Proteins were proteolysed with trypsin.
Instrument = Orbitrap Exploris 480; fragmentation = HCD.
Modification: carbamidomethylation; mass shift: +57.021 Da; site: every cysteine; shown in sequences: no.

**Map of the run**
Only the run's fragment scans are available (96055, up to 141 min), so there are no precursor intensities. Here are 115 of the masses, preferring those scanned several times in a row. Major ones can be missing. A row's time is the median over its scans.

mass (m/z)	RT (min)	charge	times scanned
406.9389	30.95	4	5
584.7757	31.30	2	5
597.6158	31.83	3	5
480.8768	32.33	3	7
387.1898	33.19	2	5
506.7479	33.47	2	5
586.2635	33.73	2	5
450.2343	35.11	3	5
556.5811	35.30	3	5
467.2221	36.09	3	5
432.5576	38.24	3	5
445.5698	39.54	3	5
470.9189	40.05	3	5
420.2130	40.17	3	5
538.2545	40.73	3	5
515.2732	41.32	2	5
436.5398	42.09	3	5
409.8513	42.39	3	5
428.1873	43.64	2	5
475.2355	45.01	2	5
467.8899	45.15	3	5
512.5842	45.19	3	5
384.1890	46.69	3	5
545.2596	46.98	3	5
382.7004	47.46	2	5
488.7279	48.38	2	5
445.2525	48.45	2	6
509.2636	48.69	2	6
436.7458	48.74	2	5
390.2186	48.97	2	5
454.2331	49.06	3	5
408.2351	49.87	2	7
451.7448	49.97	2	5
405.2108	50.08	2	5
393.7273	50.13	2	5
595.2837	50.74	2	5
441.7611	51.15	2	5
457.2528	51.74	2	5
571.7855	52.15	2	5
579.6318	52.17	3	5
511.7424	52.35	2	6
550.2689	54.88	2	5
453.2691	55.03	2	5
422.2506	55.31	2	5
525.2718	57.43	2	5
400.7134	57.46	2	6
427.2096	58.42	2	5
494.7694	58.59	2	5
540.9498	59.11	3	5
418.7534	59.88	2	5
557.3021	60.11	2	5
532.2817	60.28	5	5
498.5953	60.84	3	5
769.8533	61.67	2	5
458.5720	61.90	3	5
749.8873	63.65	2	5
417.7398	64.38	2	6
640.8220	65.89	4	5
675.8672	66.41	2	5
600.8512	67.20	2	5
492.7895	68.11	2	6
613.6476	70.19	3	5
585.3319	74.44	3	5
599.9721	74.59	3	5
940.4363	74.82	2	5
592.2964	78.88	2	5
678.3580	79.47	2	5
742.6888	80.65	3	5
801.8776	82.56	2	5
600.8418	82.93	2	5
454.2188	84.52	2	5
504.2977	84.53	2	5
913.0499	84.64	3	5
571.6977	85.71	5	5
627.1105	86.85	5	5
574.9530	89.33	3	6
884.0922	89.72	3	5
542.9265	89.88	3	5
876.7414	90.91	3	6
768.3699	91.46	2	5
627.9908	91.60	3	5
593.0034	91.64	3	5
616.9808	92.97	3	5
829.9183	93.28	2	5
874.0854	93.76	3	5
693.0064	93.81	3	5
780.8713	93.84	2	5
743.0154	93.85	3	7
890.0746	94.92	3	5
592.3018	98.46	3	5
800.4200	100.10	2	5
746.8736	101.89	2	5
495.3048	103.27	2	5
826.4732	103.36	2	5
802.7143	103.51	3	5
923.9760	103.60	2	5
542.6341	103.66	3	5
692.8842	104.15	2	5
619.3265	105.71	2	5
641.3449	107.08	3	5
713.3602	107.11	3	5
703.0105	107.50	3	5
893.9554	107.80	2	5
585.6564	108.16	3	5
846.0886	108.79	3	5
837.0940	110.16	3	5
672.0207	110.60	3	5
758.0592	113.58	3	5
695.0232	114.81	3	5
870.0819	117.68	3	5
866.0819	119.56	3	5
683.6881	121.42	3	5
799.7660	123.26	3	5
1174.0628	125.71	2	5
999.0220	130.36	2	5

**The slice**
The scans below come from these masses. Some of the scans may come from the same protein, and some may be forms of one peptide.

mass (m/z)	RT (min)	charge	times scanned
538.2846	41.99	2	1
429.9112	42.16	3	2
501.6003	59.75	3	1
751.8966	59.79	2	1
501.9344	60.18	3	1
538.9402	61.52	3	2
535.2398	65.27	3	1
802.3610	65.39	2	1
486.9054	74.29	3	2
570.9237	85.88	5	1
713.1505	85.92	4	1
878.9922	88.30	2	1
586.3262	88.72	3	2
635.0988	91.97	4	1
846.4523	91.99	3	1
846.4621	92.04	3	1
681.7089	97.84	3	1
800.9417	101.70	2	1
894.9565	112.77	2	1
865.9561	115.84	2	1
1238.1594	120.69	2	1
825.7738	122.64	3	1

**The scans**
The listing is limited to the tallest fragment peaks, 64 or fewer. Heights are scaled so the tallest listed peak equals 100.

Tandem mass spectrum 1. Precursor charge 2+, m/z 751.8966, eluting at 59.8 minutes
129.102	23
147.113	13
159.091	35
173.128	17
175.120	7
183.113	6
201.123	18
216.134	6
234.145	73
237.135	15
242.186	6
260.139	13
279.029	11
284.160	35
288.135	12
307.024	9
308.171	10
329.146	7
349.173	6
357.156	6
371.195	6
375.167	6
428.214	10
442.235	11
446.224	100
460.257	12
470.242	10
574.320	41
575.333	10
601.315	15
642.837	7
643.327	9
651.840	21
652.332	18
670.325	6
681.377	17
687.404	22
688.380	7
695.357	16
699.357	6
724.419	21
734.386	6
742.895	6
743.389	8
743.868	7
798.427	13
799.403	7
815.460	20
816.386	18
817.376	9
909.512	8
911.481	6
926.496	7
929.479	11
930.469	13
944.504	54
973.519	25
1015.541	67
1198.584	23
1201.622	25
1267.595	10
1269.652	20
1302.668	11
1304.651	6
Rank 1: LSTWAEQIKPDSK 99%
Protein: Flavoprotein (RL1498, Q1MJ67, Rhizobium johnstonii)
Assigned peaks: y1 (147.11); y2 (234.15); y3 (349.17); y4 (446.22); y5 (574.32); y6 (687.40); y7 (815.46); y8 (944.50); y9 (1015.54); y10 (1201.62); y10^2 (601.32); y11 (1302.67); y11^2 (651.84); y12^2 (695.36); b2 (201.12); b7 (816.39); b8 (929.48); b11 (1269.65); y1-H2O (129.10); y2-H2O (216.13); y4-H2O (428.21); y8-H2O (926.50); y11-H2O^2 (642.84); y11-NH3^2 (643.33); b2-H2O (183.11); b3-H2O (284.16); b4-H2O (470.24); b6-H2O (670.33); a2 (173.13); prec-H2O^2 (742.90); prec-NH3^2 (743.39); internal IK (242.19); internal TW-CO (260.14); internal TW (288.14); internal AEQ (329.15); internal STW-H2O (357.16); internal EQI (371.20); internal STW (375.17); immonium W (159.09)

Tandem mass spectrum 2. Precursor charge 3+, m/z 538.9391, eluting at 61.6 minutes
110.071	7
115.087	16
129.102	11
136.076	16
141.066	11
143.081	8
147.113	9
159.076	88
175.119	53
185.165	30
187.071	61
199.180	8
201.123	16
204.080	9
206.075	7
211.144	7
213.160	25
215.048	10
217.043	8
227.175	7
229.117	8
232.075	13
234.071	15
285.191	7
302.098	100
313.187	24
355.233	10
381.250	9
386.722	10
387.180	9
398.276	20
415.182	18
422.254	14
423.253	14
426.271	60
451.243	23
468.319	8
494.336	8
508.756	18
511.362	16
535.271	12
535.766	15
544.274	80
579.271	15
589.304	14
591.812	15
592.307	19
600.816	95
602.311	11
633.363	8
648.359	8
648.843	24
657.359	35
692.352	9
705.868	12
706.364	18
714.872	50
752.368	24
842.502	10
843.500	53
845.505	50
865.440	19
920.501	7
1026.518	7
Rank 1: DADLLADEMRPGRR 99%
Protein: Flavoprotein (RL1498, Q1MJ67, Rhizobium johnstonii)
Assigned peaks: y1 (175.12); y6^2 (386.72); y7^2 (451.24); y8^2 (508.76); y9^2 (544.27); y10^2 (600.82); y11^2 (657.36); y12^2 (714.87); b2 (187.07); b3 (302.10); b4 (415.18); y9-H2O^2 (535.27); y9-NH3^2 (535.77); y10-H2O^2 (591.81); y10-NH3^2 (592.31); y11-H2O^2 (648.36); y11-NH3^2 (648.84); y12-H2O^2 (705.87); y12-NH3^2 (706.36); a2 (159.08); internal LL-CO (199.18); internal DL-CO (201.12); internal LL (227.18); internal DL (229.12)

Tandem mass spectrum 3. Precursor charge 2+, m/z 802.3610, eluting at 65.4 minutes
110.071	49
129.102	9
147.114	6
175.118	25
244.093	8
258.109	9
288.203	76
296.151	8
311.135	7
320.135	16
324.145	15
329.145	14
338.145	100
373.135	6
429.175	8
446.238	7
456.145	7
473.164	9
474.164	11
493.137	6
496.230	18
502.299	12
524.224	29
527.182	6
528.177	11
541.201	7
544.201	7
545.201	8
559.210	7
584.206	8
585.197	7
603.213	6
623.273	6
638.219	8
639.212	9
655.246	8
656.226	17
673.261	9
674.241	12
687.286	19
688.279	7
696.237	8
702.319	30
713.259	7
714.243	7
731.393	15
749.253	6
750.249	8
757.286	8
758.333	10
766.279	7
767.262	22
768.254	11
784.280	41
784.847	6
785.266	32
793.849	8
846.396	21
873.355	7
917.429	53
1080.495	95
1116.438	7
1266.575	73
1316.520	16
Rank 1: AEHWYADNDVDLR 99%
Protein: Flavoprotein (RL1498, Q1MJ67, Rhizobium johnstonii)
Assigned peaks: y1 (175.12); y2 (288.20); y4 (502.30); y7 (846.40); y8 (917.43); y9 (1080.50); y10 (1266.58); y11^2 (702.32); b3 (338.15); b4 (524.22); b5 (687.29); b6 (758.33); b7 (873.36); b11 (1316.52); b3-H2O (320.14); a4 (496.23); prec-NH3^2 (793.85); internal HW-CO (296.15); internal HW (324.15); internal NDV (329.15); immonium H (110.07)

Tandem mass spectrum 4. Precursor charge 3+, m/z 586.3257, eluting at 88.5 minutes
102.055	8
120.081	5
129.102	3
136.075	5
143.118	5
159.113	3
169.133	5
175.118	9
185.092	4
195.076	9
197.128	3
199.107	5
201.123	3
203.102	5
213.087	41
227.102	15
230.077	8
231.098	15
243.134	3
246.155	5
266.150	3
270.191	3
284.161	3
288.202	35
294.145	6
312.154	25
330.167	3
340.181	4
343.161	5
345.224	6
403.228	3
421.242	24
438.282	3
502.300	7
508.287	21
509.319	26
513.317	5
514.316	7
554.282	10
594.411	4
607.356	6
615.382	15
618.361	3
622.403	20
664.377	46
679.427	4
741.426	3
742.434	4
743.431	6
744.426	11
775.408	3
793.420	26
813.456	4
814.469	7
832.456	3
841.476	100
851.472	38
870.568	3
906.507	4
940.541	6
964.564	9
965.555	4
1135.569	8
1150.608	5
Rank 1: RLPAAIGGDLEGVYVAR 99%
Protein: Flavoprotein (RL1498, Q1MJ67, Rhizobium johnstonii)
Assigned peaks: y1 (175.12); y2 (246.16); y3 (345.22); y4 (508.29); y5 (607.36); y6 (664.38); y7 (793.42); y8 (906.51); y11 (1135.57); b2 (270.19); b4 (438.28); b5 (509.32); b6 (622.40); b7 (679.43); b9 (851.47); b10 (964.56); y7-H2O (775.41); a6 (594.41); internal GGD (230.08); internal IGGD (343.16); immonium E (102.06); immonium Y (136.08)
Another precursor seems to contribute: ETVPEIVDIR [z=2] - b2 (231.10); y2 (288.20); b3 (330.17); y3 (403.23); y4 (502.30); y5 (615.38); y6 (744.43); y7 (841.48); y8 (940.54)

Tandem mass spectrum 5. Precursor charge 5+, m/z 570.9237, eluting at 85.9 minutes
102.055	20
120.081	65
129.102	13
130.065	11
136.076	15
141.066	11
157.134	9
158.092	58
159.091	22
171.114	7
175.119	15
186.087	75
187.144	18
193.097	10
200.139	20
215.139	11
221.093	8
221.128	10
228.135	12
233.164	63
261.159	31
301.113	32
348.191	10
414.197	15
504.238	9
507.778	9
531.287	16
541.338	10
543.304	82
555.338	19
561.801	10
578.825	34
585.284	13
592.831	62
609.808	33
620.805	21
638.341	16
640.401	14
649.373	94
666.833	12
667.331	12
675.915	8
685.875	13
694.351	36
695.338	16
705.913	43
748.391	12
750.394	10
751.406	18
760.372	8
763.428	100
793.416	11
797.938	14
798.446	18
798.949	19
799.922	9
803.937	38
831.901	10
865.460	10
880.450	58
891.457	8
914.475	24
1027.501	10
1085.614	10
Rank 1: ALKDTRPITLIGAEDVAPYQRPPLSK via the M+1 peak 45%; or ALKDTRPITLLGAEDVAPYQRPPLSK via the M+1 peak 45%
Leucine and isoleucine cannot be told apart here.
Protein: Flavoprotein (RL1498, Q1MJ67, Rhizobium johnstonii)
Assigned peaks (first sequence): y5 (541.34); y9 (1085.61); y9^2 (543.30); y10^2 (578.83); y12^2 (685.88); y13^2 (750.39); b10^2 (555.34); b12^2 (640.40); b13^2 (675.92); b15^2 (797.94); y1-H2O (129.10); a2 (157.13); immonium E (102.06); immonium Y (136.08); b15^2 iso1 (798.45); b15^2 iso2 (798.95)

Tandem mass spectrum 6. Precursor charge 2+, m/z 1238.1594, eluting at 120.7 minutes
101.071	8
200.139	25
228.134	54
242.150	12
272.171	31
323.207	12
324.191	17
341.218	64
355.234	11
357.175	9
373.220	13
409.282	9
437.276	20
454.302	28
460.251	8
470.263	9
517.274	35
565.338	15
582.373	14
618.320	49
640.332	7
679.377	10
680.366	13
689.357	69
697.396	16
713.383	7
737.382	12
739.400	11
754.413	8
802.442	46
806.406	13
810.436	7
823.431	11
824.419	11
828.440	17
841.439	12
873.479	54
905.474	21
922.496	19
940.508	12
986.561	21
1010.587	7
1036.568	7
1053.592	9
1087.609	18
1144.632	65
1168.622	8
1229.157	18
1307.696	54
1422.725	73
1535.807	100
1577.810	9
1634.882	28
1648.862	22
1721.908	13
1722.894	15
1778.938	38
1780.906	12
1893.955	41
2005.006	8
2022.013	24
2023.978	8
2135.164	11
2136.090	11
Rank 1: QVLLQDGSVLDYGTLALATGSTPR 99%
Protein: Flavoprotein (RL1498, Q1MJ67, Rhizobium johnstonii)
Assigned peaks: y2 (272.17); y3 (373.22); y4 (460.25); y5 (517.27); y6 (618.32); y7 (689.36); y8 (802.44); y9 (873.48); y10 (986.56); y11 (1087.61); y12 (1144.63); y13 (1307.70); y14 (1422.73); y15 (1535.81); y16 (1634.88); y17 (1721.91); y18 (1778.94); y19 (1893.96); y20 (2022.01); b2 (228.13); b3 (341.22); b4 (454.30); b7 (754.41); b8 (841.44); b9 (940.51); b10 (1053.59); b11 (1168.62); b3-H2O (323.21); b3-NH3 (324.19); b4-NH3 (437.28); b5-NH3 (565.34); b6-H2O (679.38); b6-NH3 (680.37); b7-NH3 (737.38); b8-H2O (823.43); b8-NH3 (824.42); b9-H2O (922.50); b10-NH3 (1036.57); a1 (101.07); a2 (200.14); prec-H2O^2 (1229.16); internal LQ (242.15); internal LLQ (355.23); internal LQD (357.18); internal LLQD (470.26)

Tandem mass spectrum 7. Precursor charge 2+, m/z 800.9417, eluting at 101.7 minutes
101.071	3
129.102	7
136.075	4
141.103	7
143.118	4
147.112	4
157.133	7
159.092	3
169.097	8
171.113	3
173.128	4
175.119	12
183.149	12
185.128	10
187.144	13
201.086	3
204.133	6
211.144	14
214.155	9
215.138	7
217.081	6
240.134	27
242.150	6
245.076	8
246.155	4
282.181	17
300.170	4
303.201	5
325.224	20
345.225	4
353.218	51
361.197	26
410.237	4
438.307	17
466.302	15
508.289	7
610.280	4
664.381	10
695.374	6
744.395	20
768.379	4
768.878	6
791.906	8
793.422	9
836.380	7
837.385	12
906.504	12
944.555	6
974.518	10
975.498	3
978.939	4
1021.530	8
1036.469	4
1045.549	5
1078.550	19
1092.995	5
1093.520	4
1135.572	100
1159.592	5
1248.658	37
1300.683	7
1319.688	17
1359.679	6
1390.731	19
Relative to scan 4, the neutral mass is about 156.09 Da lighter. Recurring here: scan 4's y1, y2, y3, y4, y6, y7, y8 and y11. Moved by the same mass: scan 4's b9 to 695.37 (b8 here).
Rank 1: LPAAIGGDLEGVYVAR 99%
Protein: Flavoprotein (RL1498, Q1MJ67, Rhizobium johnstonii)
Assigned peaks: y1 (175.12); y2 (246.16); y3 (345.23); y4 (508.29); y6 (664.38); y7 (793.42); y8 (906.50); y9 (1021.53); y10 (1078.55); y11 (1135.57); y12 (1248.66); y13 (1319.69); y14 (1390.73); y15^2 (744.40); b2 (211.14); b3 (282.18); b4 (353.22); b5 (466.30); b8 (695.37); a2 (183.15); a4 (325.22); a5 (438.31); internal PA-CO (141.10); internal IG-CO (143.12); internal AI-CO (157.13); internal PA (169.10); internal IG (171.11); internal AI (185.13); internal PAA (240.13); internal AIG (242.15); internal PAAIG (410.24); immonium Y (136.08)

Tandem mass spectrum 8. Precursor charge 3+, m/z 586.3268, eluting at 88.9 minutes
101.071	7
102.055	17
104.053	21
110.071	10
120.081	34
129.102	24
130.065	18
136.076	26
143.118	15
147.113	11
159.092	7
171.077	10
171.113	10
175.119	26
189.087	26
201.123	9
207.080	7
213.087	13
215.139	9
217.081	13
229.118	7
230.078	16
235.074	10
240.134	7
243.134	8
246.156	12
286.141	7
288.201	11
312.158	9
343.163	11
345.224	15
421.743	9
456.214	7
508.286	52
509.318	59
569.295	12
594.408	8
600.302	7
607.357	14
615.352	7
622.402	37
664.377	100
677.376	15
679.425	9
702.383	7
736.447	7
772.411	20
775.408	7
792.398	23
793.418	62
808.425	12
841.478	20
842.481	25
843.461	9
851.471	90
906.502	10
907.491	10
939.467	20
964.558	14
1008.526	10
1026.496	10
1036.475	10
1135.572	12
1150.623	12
Same precursor as scan 4 and at about the same time. Shared peaks include that scan's y2, y3, y4, y5, y6, y7, y8 and y11.
Rank 1: RLPAAIGGDLEGVYVAR 99%
Protein: Flavoprotein (RL1498, Q1MJ67, Rhizobium johnstonii)
Assigned peaks: y1 (175.12); y2 (246.16); y3 (345.22); y4 (508.29); y5 (607.36); y6 (664.38); y7 (793.42); y8 (906.50); y11 (1135.57); b5 (509.32); b6 (622.40); b7 (679.43); b8 (736.45); b9 (851.47); b10 (964.56); b12 (1150.62); y7-H2O (775.41); a6 (594.41); internal IG-CO (143.12); internal IG (171.11); internal DL-CO (201.12); internal LE-CO (215.14); internal DL (229.12); internal GGD (230.08); internal PAA (240.13); internal LE (243.13); internal GDL (286.14); internal IGGD (343.16); immonium E (102.06); immonium Y (136.08)

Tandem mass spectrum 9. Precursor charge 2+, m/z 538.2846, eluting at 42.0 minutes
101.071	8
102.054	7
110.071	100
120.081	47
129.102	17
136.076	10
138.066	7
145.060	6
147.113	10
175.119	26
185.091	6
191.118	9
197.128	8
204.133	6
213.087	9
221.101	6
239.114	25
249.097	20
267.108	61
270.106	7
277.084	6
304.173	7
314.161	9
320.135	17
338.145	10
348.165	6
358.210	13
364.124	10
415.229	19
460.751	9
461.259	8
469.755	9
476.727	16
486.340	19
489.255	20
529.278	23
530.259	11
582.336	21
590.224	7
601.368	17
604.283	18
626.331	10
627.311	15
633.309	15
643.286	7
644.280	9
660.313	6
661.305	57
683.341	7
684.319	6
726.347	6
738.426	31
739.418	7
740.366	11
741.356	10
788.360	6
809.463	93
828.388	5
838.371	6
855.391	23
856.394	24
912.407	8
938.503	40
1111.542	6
Rank 1: HEAHDVVIR 99%
Protein: Flavoprotein (RL1498, Q1MJ67, Rhizobium johnstonii)
Assigned peaks: y1 (175.12); y4 (486.34); y5 (601.37); y6 (738.43); y7 (809.46); y8 (938.50); y8^2 (469.76); b2 (267.11); b3 (338.15); b5 (590.22); b7 (788.36); y8-H2O^2 (460.75); b2-H2O (249.10); b3-H2O (320.14); a2 (239.11); prec-H2O^2 (529.28); immonium E (102.05); immonium H (110.07)

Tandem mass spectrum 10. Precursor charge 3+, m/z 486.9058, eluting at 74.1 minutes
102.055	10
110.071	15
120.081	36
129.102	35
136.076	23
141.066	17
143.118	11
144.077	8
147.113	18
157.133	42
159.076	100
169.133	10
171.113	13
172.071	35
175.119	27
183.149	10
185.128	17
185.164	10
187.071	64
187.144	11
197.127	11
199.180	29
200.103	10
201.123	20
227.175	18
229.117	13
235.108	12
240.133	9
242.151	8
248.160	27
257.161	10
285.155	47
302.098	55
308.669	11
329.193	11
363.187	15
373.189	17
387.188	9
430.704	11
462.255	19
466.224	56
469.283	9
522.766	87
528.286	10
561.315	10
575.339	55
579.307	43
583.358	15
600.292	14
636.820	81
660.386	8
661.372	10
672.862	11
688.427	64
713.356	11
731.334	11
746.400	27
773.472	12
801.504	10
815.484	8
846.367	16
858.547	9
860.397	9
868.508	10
Relative to scan 2, the neutral mass is about 156.10 Da lighter. Shared peaks include that scan's b2, b3 and y1. Shifted by that mass, divided by the ion's charge: scan 2's y6^2 to 308.67 (y5^2 here), y7^2 to 373.19 (y6^2 here), y8^2 to 430.70 (y7^2 here), y9^2 to 466.22 (y8^2 here), y10^2 to 522.77 (y9^2 here).
Rank 1: DADLLADEMRPGR 99%
Protein: Flavoprotein (RL1498, Q1MJ67, Rhizobium johnstonii)
Assigned peaks: y1 (175.12); y3 (329.19); y5^2 (308.67); y6^2 (373.19); y7 (860.40); y7^2 (430.70); y8^2 (466.22); y9^2 (522.77); y10^2 (579.31); y11^2 (636.82); b2 (187.07); b3 (302.10); a2 (159.08); immonium E (102.06)
Another precursor seems to contribute: NGLILVDTK [z=2] - y1 (147.11); b2 (172.07); y2 (248.16); b3 (285.16); y3 (363.19); y4 (462.26); y5 (575.34); y7 (801.50)

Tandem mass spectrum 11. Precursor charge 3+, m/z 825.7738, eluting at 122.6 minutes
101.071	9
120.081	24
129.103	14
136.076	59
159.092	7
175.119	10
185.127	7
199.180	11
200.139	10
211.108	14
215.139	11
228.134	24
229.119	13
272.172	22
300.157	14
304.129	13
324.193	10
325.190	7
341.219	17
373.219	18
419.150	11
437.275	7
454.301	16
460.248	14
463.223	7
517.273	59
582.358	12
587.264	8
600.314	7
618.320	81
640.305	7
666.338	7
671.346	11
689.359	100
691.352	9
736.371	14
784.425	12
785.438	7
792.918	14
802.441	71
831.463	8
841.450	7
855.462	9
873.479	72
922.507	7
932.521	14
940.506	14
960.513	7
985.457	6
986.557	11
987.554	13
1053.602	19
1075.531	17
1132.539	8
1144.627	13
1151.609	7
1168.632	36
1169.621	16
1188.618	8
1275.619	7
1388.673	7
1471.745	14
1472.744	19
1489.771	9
Same neutral mass as scan 6, at another charge, but 2 min later. Shared peaks include scan 6's y4, y5, y6, y7, y8, y9, y10 and y12.
Rank 1: QVLLQDGSVLDYGTLALATGSTPR 99%
Protein: Flavoprotein (RL1498, Q1MJ67, Rhizobium johnstonii)
Assigned peaks: y1 (175.12); y2 (272.17); y3 (373.22); y4 (460.25); y5 (517.27); y6 (618.32); y7 (689.36); y8 (802.44); y9 (873.48); y10 (986.56); y12 (1144.63); b2 (228.13); b3 (341.22); b4 (454.30); b5 (582.36); b8 (841.45); b9 (940.51); b10 (1053.60); b11 (1168.63); b14 (1489.77); y6-H2O (600.31); y7-H2O (671.35); y8-H2O (784.43); y9-H2O (855.46); b2-NH3 (211.11); b3-NH3 (324.19); b4-NH3 (437.28); b9-H2O (922.51); b11-NH3 (1151.61); b14-H2O (1471.75); b14-NH3 (1472.74); a1 (101.07); a2 (200.14); internal LA (185.13); internal TL (215.14); internal LD (229.12); immonium Y (136.08); y10 iso1 (987.55)

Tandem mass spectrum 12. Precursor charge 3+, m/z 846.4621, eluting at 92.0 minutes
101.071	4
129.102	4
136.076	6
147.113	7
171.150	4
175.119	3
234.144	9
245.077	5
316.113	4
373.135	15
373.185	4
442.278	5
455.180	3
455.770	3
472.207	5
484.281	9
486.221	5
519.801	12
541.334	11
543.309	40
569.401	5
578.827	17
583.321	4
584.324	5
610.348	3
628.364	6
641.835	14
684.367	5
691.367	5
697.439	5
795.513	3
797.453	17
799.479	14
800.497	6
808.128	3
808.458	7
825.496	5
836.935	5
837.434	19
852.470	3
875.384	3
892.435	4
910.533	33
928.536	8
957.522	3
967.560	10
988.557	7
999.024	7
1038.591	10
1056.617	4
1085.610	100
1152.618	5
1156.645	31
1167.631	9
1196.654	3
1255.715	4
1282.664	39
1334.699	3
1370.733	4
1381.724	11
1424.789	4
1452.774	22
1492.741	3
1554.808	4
Rank 1: DTRPITLIGAEDVAPYQRPPLSK 50%; or DTRPITLLGAEDVAPYQRPPLSK 50%
Leucine and isoleucine cannot be told apart here.
Protein: Flavoprotein (RL1498, Q1MJ67, Rhizobium johnstonii)
Assigned peaks (first sequence): y1 (147.11); y2 (234.14); y5 (541.33); y6 (697.44); y7 (825.50); y8 (988.56); y9 (1085.61); y9^2 (543.31); y10 (1156.65); y10^2 (578.83); y11 (1255.72); y11^2 (628.36); y12 (1370.73); b3 (373.19); b5 (583.32); b6 (684.37); b7 (797.45); b8 (910.53); b8^2 (455.77); b9 (967.56); b9^2 (484.28); b10 (1038.59); b10^2 (519.80); b11 (1167.63); b11^2 (584.32); b12 (1282.66); b12^2 (641.84); b13 (1381.72); b13^2 (691.37); b14 (1452.77); b18^2 (999.02); b21^2 (1152.62); y1-H2O (129.10); y7-NH3 (808.46); internal ED (245.08); internal AED (316.11); internal GAED (373.14); immonium Q (101.07); immonium Y (136.08)

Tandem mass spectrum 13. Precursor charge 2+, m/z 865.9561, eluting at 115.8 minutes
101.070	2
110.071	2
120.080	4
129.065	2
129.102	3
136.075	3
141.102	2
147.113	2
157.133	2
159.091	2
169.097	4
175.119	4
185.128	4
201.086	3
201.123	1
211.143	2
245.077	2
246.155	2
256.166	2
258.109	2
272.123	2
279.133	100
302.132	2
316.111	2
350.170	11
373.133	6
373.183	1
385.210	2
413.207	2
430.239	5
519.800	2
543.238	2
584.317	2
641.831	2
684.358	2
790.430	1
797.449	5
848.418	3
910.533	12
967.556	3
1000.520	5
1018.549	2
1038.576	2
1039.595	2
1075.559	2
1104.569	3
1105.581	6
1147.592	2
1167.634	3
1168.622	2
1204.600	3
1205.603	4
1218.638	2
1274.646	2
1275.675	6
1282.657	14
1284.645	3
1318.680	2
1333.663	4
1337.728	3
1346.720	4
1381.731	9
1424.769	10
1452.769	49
Rank 1: DTRPITLIGAEDVAPY 50%; or DTRPITLLGAEDVAPY 50%
Leucine and isoleucine cannot be told apart here.
Protein: Flavoprotein (RL1498, Q1MJ67, Rhizobium johnstonii)
Assigned peaks (first sequence): y2 (279.13); y3 (350.17); b3 (373.18); b6 (684.36); b7 (797.45); b8 (910.53); b9 (967.56); b10^2 (519.80); b11 (1167.63); b11^2 (584.32); b12 (1282.66); b12^2 (641.83); b13 (1381.73); b14 (1452.77); a14 (1424.77); internal GA-CO (101.07); internal GA (129.07); internal AP-CO (141.10); internal AP (169.10); internal AE (201.09); internal PI (211.14); internal ED (245.08); internal GAE (258.11); internal AED (316.11); internal GAED (373.13); immonium Y (136.08)

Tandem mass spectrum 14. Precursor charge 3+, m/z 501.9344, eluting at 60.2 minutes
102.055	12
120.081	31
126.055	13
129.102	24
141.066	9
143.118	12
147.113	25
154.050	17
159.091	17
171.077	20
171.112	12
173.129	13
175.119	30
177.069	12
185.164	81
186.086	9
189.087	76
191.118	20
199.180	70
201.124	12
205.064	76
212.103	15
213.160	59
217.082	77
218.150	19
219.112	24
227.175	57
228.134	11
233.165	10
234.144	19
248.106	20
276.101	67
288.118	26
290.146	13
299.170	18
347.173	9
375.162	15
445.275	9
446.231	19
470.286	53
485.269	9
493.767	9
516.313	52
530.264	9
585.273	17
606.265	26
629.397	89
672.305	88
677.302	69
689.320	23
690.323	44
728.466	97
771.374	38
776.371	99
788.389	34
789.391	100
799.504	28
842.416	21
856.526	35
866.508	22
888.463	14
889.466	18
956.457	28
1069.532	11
Rank 1: LSTWAEQIKPDSK via the M+1 peak 50%
Protein: Flavoprotein (RL1498, Q1MJ67, Rhizobium johnstonii), if the peptide is right
Assigned peaks: y1 (147.11); y2 (234.14); y4 (446.23); b2 (201.12); y1-H2O (129.10); a2 (173.13); immonium E (102.06); immonium W (159.09)

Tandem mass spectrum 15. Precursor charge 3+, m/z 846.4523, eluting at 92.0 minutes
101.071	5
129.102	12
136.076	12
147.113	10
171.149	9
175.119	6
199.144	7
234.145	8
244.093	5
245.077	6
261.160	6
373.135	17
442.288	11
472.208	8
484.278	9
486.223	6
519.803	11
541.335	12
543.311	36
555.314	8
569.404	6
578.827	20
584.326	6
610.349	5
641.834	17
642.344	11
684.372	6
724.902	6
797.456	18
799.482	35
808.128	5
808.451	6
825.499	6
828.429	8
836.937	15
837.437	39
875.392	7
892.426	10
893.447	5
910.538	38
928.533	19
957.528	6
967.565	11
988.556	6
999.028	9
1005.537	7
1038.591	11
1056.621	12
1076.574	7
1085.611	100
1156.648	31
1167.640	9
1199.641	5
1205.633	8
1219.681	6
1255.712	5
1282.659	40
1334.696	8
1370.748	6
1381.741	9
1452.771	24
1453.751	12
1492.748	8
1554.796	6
Rank 1: DTRPITLIGAEDVAPYQRPPLSK 45%; or DTRPITLLGAEDVAPYQRPPLSK 45%
Leucine and isoleucine cannot be told apart here.
Protein: Flavoprotein (RL1498, Q1MJ67, Rhizobium johnstonii)
Assigned peaks (first sequence): y1 (147.11); y2 (234.15); y5 (541.34); y7 (825.50); y8 (988.56); y9 (1085.61); y9^2 (543.31); y10 (1156.65); y10^2 (578.83); y11 (1255.71); y12 (1370.75); b6 (684.37); b7 (797.46); b8 (910.54); b9 (967.57); b9^2 (484.28); b10 (1038.59); b10^2 (519.80); b11 (1167.64); b11^2 (584.33); b12 (1282.66); b12^2 (641.83); b13 (1381.74); b14 (1452.77); b18^2 (999.03); y1-H2O (129.10); internal ED (245.08); internal GAED (373.14); immonium Q (101.07); immonium Y (136.08)

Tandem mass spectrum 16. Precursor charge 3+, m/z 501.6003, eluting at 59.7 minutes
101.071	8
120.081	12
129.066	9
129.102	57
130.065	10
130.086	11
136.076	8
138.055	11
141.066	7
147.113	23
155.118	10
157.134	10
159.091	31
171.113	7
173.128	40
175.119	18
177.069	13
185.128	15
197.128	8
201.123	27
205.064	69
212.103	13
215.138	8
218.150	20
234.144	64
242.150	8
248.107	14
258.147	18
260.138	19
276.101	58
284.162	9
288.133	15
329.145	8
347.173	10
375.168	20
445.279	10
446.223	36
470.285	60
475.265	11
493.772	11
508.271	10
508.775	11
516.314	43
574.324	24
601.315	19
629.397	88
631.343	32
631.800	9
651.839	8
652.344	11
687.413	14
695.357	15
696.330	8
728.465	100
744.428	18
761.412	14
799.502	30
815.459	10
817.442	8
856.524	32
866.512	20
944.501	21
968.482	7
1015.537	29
The same neutral mass as scan 1, at another charge and at about the same time. The peaks in common include scan 1's y5, y6, y7, y8, y9, y10^2, y11^2 and y12^2.
Rank 1: LSTWAEQIKPDSK 99%
Protein: Flavoprotein (RL1498, Q1MJ67, Rhizobium johnstonii)
Assigned peaks: y1 (147.11); y2 (234.14); y4 (446.22); y5 (574.32); y6 (687.41); y7 (815.46); y8 (944.50); y9 (1015.54); y9^2 (508.27); y10^2 (601.32); y11^2 (651.84); y12^2 (695.36); b2 (201.12); y1-H2O (129.10); y1-NH3 (130.09); b3-H2O (284.16); a2 (173.13); internal AEQ (329.15); immonium Q (101.07); immonium W (159.09); y9^2 iso1 (508.78); y11^2 iso1 (652.34)
Another precursor seems to contribute: M[+15.9949]GAVLANIAK [z=2] - b2 (205.06); y2 (218.15); b3 (276.10); b4 (375.17); y4 (445.28); y5 (516.31); y6 (629.40); y7 (728.47); y8 (799.50); y9 (856.52)

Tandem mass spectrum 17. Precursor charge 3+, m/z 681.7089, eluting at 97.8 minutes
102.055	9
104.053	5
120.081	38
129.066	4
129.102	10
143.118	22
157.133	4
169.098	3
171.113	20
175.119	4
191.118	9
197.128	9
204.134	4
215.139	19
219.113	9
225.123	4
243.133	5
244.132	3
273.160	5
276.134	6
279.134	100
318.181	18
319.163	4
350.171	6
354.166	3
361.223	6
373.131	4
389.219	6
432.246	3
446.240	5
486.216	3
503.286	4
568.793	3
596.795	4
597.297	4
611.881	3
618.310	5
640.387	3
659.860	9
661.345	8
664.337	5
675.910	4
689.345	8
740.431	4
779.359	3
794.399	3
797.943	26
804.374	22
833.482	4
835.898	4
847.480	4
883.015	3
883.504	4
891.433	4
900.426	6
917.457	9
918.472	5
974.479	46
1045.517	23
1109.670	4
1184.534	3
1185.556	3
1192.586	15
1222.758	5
Rank 1: ALKDTRPITLIGAEDVAPY 45%; or ALKDTRPITLLGAEDVAPY 45%
Leucine and isoleucine cannot be told apart here.
Protein: Flavoprotein (RL1498, Q1MJ67, Rhizobium johnstonii)
Assigned peaks (first sequence): y2 (279.13); y3 (350.17); b10 (1109.67); b11 (1222.76); b11^2 (611.88); b12^2 (640.39); b13^2 (675.91); b14^2 (740.43); b15^2 (797.94); b16^2 (847.48); a2 (157.13); immonium E (102.06)

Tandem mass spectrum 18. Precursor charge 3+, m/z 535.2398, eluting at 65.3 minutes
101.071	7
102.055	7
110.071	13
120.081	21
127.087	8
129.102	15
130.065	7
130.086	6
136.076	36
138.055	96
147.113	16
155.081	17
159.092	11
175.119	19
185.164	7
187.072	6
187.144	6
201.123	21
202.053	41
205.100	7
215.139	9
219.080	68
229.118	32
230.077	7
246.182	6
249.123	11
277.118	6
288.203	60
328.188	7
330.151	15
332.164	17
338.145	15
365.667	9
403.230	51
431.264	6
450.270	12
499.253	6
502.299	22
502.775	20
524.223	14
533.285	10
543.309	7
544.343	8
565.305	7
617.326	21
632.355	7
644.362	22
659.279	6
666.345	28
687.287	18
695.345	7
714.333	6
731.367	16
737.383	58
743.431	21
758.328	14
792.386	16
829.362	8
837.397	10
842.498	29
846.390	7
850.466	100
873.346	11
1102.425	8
Same neutral mass as scan 3, in a different charge state and at about the same time. The peaks in common include scan 3's b4, b5, b6, b7, y1, y2, y4 and y7.
Rank 1: AEHWYADNDVDLR 99%
Protein: Flavoprotein (RL1498, Q1MJ67, Rhizobium johnstonii)
Assigned peaks: y1 (175.12); y2 (288.20); y3 (403.23); y4 (502.30); y5 (617.33); y6 (731.37); y7 (846.39); b3 (338.15); b4 (524.22); b5 (687.29); b6 (758.33); b7 (873.35); b9 (1102.43); y6-NH3 (714.33); y7-NH3 (829.36); internal VDL (328.19); immonium E (102.06); immonium H (110.07); immonium Y (136.08); immonium W (159.09)
Another precursor seems to contribute: AM[+15.9949]LATDGFVK [z=2] - y1 (147.11); b2 (219.08); y2 (246.18); b3 (332.16); y4 (450.27); y6 (666.35); y7 (737.38); y8 (850.47)

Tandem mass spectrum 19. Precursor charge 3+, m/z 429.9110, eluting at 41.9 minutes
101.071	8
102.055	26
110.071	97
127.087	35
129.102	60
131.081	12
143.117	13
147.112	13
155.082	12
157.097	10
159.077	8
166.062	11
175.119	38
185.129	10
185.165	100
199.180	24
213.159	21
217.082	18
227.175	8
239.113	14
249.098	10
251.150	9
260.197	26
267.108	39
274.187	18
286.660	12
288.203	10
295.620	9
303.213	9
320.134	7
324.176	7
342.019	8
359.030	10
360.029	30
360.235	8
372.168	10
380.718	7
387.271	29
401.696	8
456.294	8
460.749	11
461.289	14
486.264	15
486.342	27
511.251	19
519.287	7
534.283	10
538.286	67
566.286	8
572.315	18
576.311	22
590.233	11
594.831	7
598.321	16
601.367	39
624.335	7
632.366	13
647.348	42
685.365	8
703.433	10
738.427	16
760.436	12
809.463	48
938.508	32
Against scan 9, this peptide measures about 212.16 Da heavier. The peaks in common include scan 9's y1, y4, y5, y6, y7 and y8.
Rank 1: VIHEAHDVVIR 99%
Protein: Flavoprotein (RL1498, Q1MJ67, Rhizobium johnstonii)
Assigned peaks: y1 (175.12); y2 (288.20); y3 (387.27); y4 (486.34); y5 (601.37); y6 (738.43); y7 (809.46); y8 (938.51); y9^2 (538.29); y10^2 (594.83); b2 (213.16); b7^2 (401.70); y8-H2O^2 (460.75); a2 (185.17); internal HE-CO (239.11); internal HE-H2O (249.10); internal IH (251.15); internal HE (267.11); immonium E (102.06); immonium H (110.07)

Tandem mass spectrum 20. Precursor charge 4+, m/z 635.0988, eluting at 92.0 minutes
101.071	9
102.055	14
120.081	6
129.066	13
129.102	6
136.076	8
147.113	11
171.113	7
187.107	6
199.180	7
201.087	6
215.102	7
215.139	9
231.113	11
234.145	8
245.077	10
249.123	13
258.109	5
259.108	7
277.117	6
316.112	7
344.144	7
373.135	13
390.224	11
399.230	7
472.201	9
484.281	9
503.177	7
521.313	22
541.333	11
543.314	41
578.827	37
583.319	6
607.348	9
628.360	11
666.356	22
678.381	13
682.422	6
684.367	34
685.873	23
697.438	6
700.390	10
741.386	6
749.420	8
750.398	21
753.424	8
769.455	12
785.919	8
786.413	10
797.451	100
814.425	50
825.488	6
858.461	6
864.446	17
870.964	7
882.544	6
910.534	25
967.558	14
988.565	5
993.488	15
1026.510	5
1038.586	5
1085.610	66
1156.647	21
Rank 1: DTRPITLIGAEDVAPYQRPPLSK 50%; or DTRPITLLGAEDVAPYQRPPLSK 50%
Leucine and isoleucine cannot be told apart here.
Protein: Flavoprotein (RL1498, Q1MJ67, Rhizobium johnstonii)
Assigned peaks (first sequence): y1 (147.11); y2 (234.15); y5 (541.33); y6 (697.44); y7 (825.49); y8 (988.57); y9 (1085.61); y9^2 (543.31); y10 (1156.65); y10^2 (578.83); y11^2 (628.36); y12^2 (685.87); y13^2 (750.40); y14^2 (785.92); y15^2 (814.43); y16^2 (870.96); b5 (583.32); b6 (684.37); b7 (797.45); b7^2 (399.23); b8 (910.53); b9 (967.56); b9^2 (484.28); b10 (1038.59); b18^3 (666.36); y1-H2O (129.10); y13-H2O^2 (741.39); b7-H2O^2 (390.22); a7 (769.46); a8 (882.54); internal GA (129.07); internal IG (171.11); internal DV-CO (187.11); internal AE (201.09); internal DV (215.10); internal IT (215.14); internal ED (245.08); internal GAE (258.11); internal AED (316.11); internal EDV (344.14); internal GAED (373.14); immonium Q (101.07); immonium E (102.06); immonium Y (136.08)
Another precursor seems to contribute: EFEDAAFALEK [z=2] - b2 (277.12); y5 (607.35); y6 (678.38); y7 (749.42); y8 (864.45); y9 (993.49)

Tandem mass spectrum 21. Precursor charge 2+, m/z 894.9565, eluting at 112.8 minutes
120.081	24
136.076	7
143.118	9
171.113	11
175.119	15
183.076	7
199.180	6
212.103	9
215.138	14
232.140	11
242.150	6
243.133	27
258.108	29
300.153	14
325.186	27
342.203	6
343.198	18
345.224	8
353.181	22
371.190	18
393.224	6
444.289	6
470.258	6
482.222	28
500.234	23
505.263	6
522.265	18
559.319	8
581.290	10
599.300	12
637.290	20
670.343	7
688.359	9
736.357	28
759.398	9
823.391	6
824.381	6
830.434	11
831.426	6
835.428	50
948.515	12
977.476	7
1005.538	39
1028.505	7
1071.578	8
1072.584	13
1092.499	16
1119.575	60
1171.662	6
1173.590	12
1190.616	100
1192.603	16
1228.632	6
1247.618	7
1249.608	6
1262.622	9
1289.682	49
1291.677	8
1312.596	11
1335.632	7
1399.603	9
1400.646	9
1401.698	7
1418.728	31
Rank 1: EAGLEVANGIVVDEFAR 99%
Protein: Flavoprotein (RL1498, Q1MJ67, Rhizobium johnstonii)
Assigned peaks: y1 (175.12); y3 (393.22); y4 (522.27); y5 (637.29); y6 (736.36); y7 (835.43); y8 (948.52); y9 (1005.54); y10 (1119.58); y11 (1190.62); y12 (1289.68); y13 (1418.73); y16^2 (830.43); b3 (258.11); b4 (371.19); b5 (500.23); b6 (599.30); b7 (670.34); y11-NH3 (1173.59); y13-NH3 (1401.70); b2-H2O (183.08); b4-H2O (353.18); b5-H2O (482.22); b6-H2O (581.29); b9-H2O (823.39); b9-NH3 (824.38); a4 (343.20); internal GL-CO (143.12); internal GL (171.11); internal AGL (242.15); internal GLE (300.15); internal LEV (342.20); immonium F (120.08)
Another precursor seems to contribute: ELFSGYDM[+15.9949]AAEDVLGR [z=2] - y2 (232.14); b2 (243.13); y3 (345.22); y4 (444.29); y5 (559.32); y6 (688.36); y7 (759.40); y9 (977.48); y10 (1092.50); y13 (1399.60)

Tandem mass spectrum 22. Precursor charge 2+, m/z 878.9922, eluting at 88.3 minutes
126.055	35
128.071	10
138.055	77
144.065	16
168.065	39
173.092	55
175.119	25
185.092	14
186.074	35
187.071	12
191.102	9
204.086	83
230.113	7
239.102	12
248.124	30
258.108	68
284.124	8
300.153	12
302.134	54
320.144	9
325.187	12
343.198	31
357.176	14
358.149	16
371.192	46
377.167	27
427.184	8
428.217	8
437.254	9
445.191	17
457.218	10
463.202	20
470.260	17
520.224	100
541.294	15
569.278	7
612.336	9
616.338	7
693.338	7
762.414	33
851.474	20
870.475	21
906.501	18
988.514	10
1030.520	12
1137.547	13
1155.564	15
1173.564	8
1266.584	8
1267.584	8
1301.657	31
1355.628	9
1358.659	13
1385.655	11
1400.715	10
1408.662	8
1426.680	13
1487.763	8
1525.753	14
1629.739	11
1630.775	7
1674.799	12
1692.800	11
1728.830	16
Same neutral mass as scan 8, at another charge. The peaks in common include that scan's b9, y1 and y8.
Rank 1: RLPAAIGGDLEGVYVAR 60%; or GEAVLAAM[+15.9949]SLAKRPLGR via the M+1 peak 20%
The fragments do not clearly separate these candidates.
Protein: Flavoprotein (RL1498, Q1MJ67, Rhizobium johnstonii), if the peptide is right
Assigned peaks (first sequence): y1 (175.12); y8 (906.50); y15 (1487.76); b9 (851.47); b13-H2O^2 (616.34); prec-NH3^2 (870.48)

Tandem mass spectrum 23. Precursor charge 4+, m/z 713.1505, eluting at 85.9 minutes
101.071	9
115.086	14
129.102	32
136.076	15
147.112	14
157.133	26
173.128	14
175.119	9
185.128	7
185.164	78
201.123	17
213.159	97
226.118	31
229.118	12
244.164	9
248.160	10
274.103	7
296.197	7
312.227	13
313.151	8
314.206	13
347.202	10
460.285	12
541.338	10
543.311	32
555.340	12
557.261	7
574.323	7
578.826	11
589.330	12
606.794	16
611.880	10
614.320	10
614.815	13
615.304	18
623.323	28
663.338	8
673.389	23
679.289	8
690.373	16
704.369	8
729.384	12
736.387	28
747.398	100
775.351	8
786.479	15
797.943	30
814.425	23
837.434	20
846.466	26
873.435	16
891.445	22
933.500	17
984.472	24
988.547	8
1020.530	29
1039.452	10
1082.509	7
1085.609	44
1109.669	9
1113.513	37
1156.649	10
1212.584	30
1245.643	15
Rank 1: ALKDTRPITLIGAEDVAPYQRPPLSK 45%; or ALKDTRPITLLGAEDVAPYQRPPLSK 45%
Leucine and isoleucine cannot be told apart here.
Protein: Flavoprotein (RL1498, Q1MJ67, Rhizobium johnstonii)
Assigned peaks (first sequence): y1 (147.11); y5 (541.34); y8 (988.55); y9 (1085.61); y9^2 (543.31); y10 (1156.65); y10^2 (578.83); y15^2 (814.43); y23^3 (846.47); b2 (185.13); b10 (1109.67); b10^2 (555.34); b11^2 (611.88); b15^2 (797.94); y1-H2O (129.10); b3-NH3 (296.20); a2 (157.13); immonium Q (101.07); immonium Y (136.08)
Another precursor seems to contribute: LVTVEEGYPQSSVGTEIATR [z=3] - y1 (175.12); b2 (213.16); b3 (314.21); y3 (347.20); y4 (460.29); y5 (589.33); y6 (690.37); y7 (747.40); b8 (891.45); y9 (933.50); y10 (1020.53); y12 (1245.64)

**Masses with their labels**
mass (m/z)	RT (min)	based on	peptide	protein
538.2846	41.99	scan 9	HEAHDVVIR	Flavoprotein (Q1MJ67)
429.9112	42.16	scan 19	VIHEAHDVVIR	Flavoprotein (Q1MJ67)
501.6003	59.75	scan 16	LSTWAEQIKPDSK	Flavoprotein (Q1MJ67)
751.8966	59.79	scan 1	LSTWAEQIKPDSK	Flavoprotein (Q1MJ67)
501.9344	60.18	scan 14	LSTWAEQIKPDSK via the M+1 peak (only a guess)	Flavoprotein (Q1MJ67), if the peptide is right
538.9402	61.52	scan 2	DADLLADEMRPGRR	Flavoprotein (Q1MJ67)
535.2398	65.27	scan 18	AEHWYADNDVDLR	Flavoprotein (Q1MJ67)
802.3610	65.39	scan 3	AEHWYADNDVDLR	Flavoprotein (Q1MJ67)
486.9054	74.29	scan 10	DADLLADEMRPGR	Flavoprotein (Q1MJ67)
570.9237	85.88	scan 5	ALKDTRPITLIGAEDVAPYQRPPLSK via the M+1 peak (I or L uncertain)	Flavoprotein (Q1MJ67)
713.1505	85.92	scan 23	ALKDTRPITLIGAEDVAPYQRPPLSK (I or L uncertain)	Flavoprotein (Q1MJ67)
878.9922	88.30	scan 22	RLPAAIGGDLEGVYVAR (uncertain)	Flavoprotein (Q1MJ67), if the peptide is right
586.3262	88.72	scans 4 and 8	RLPAAIGGDLEGVYVAR	Flavoprotein (Q1MJ67)
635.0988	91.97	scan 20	DTRPITLIGAEDVAPYQRPPLSK (I or L uncertain)	Flavoprotein (Q1MJ67)
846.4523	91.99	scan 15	DTRPITLIGAEDVAPYQRPPLSK (I or L uncertain)	Flavoprotein (Q1MJ67)
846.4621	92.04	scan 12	DTRPITLIGAEDVAPYQRPPLSK (I or L uncertain)	Flavoprotein (Q1MJ67)
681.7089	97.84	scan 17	ALKDTRPITLIGAEDVAPY (I or L uncertain)	Flavoprotein (Q1MJ67)
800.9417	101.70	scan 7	LPAAIGGDLEGVYVAR	Flavoprotein (Q1MJ67)
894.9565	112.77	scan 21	EAGLEVANGIVVDEFAR	Flavoprotein (Q1MJ67)
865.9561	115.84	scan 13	DTRPITLIGAEDVAPY (I or L uncertain)	Flavoprotein (Q1MJ67)
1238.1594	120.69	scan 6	QVLLQDGSVLDYGTLALATGSTPR	Flavoprotein (Q1MJ67)
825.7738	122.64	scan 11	QVLLQDGSVLDYGTLALATGSTPR	Flavoprotein (Q1MJ67)

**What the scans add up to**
- Scans 1, 2, 3, 4, 5, 6, 7, 8, 9, 10, 11, 12, 13, 15, 16, 17, 18, 19, 20, 21 and 23: 14 peptides of Flavoprotein (RL1498, Q1MJ67, Rhizobium johnstonii). These scans cover residues 23-48, 64-130, 134-147, 195-205 and 251-267 of its 405 residues. Scans 14 and 22 may belong here too.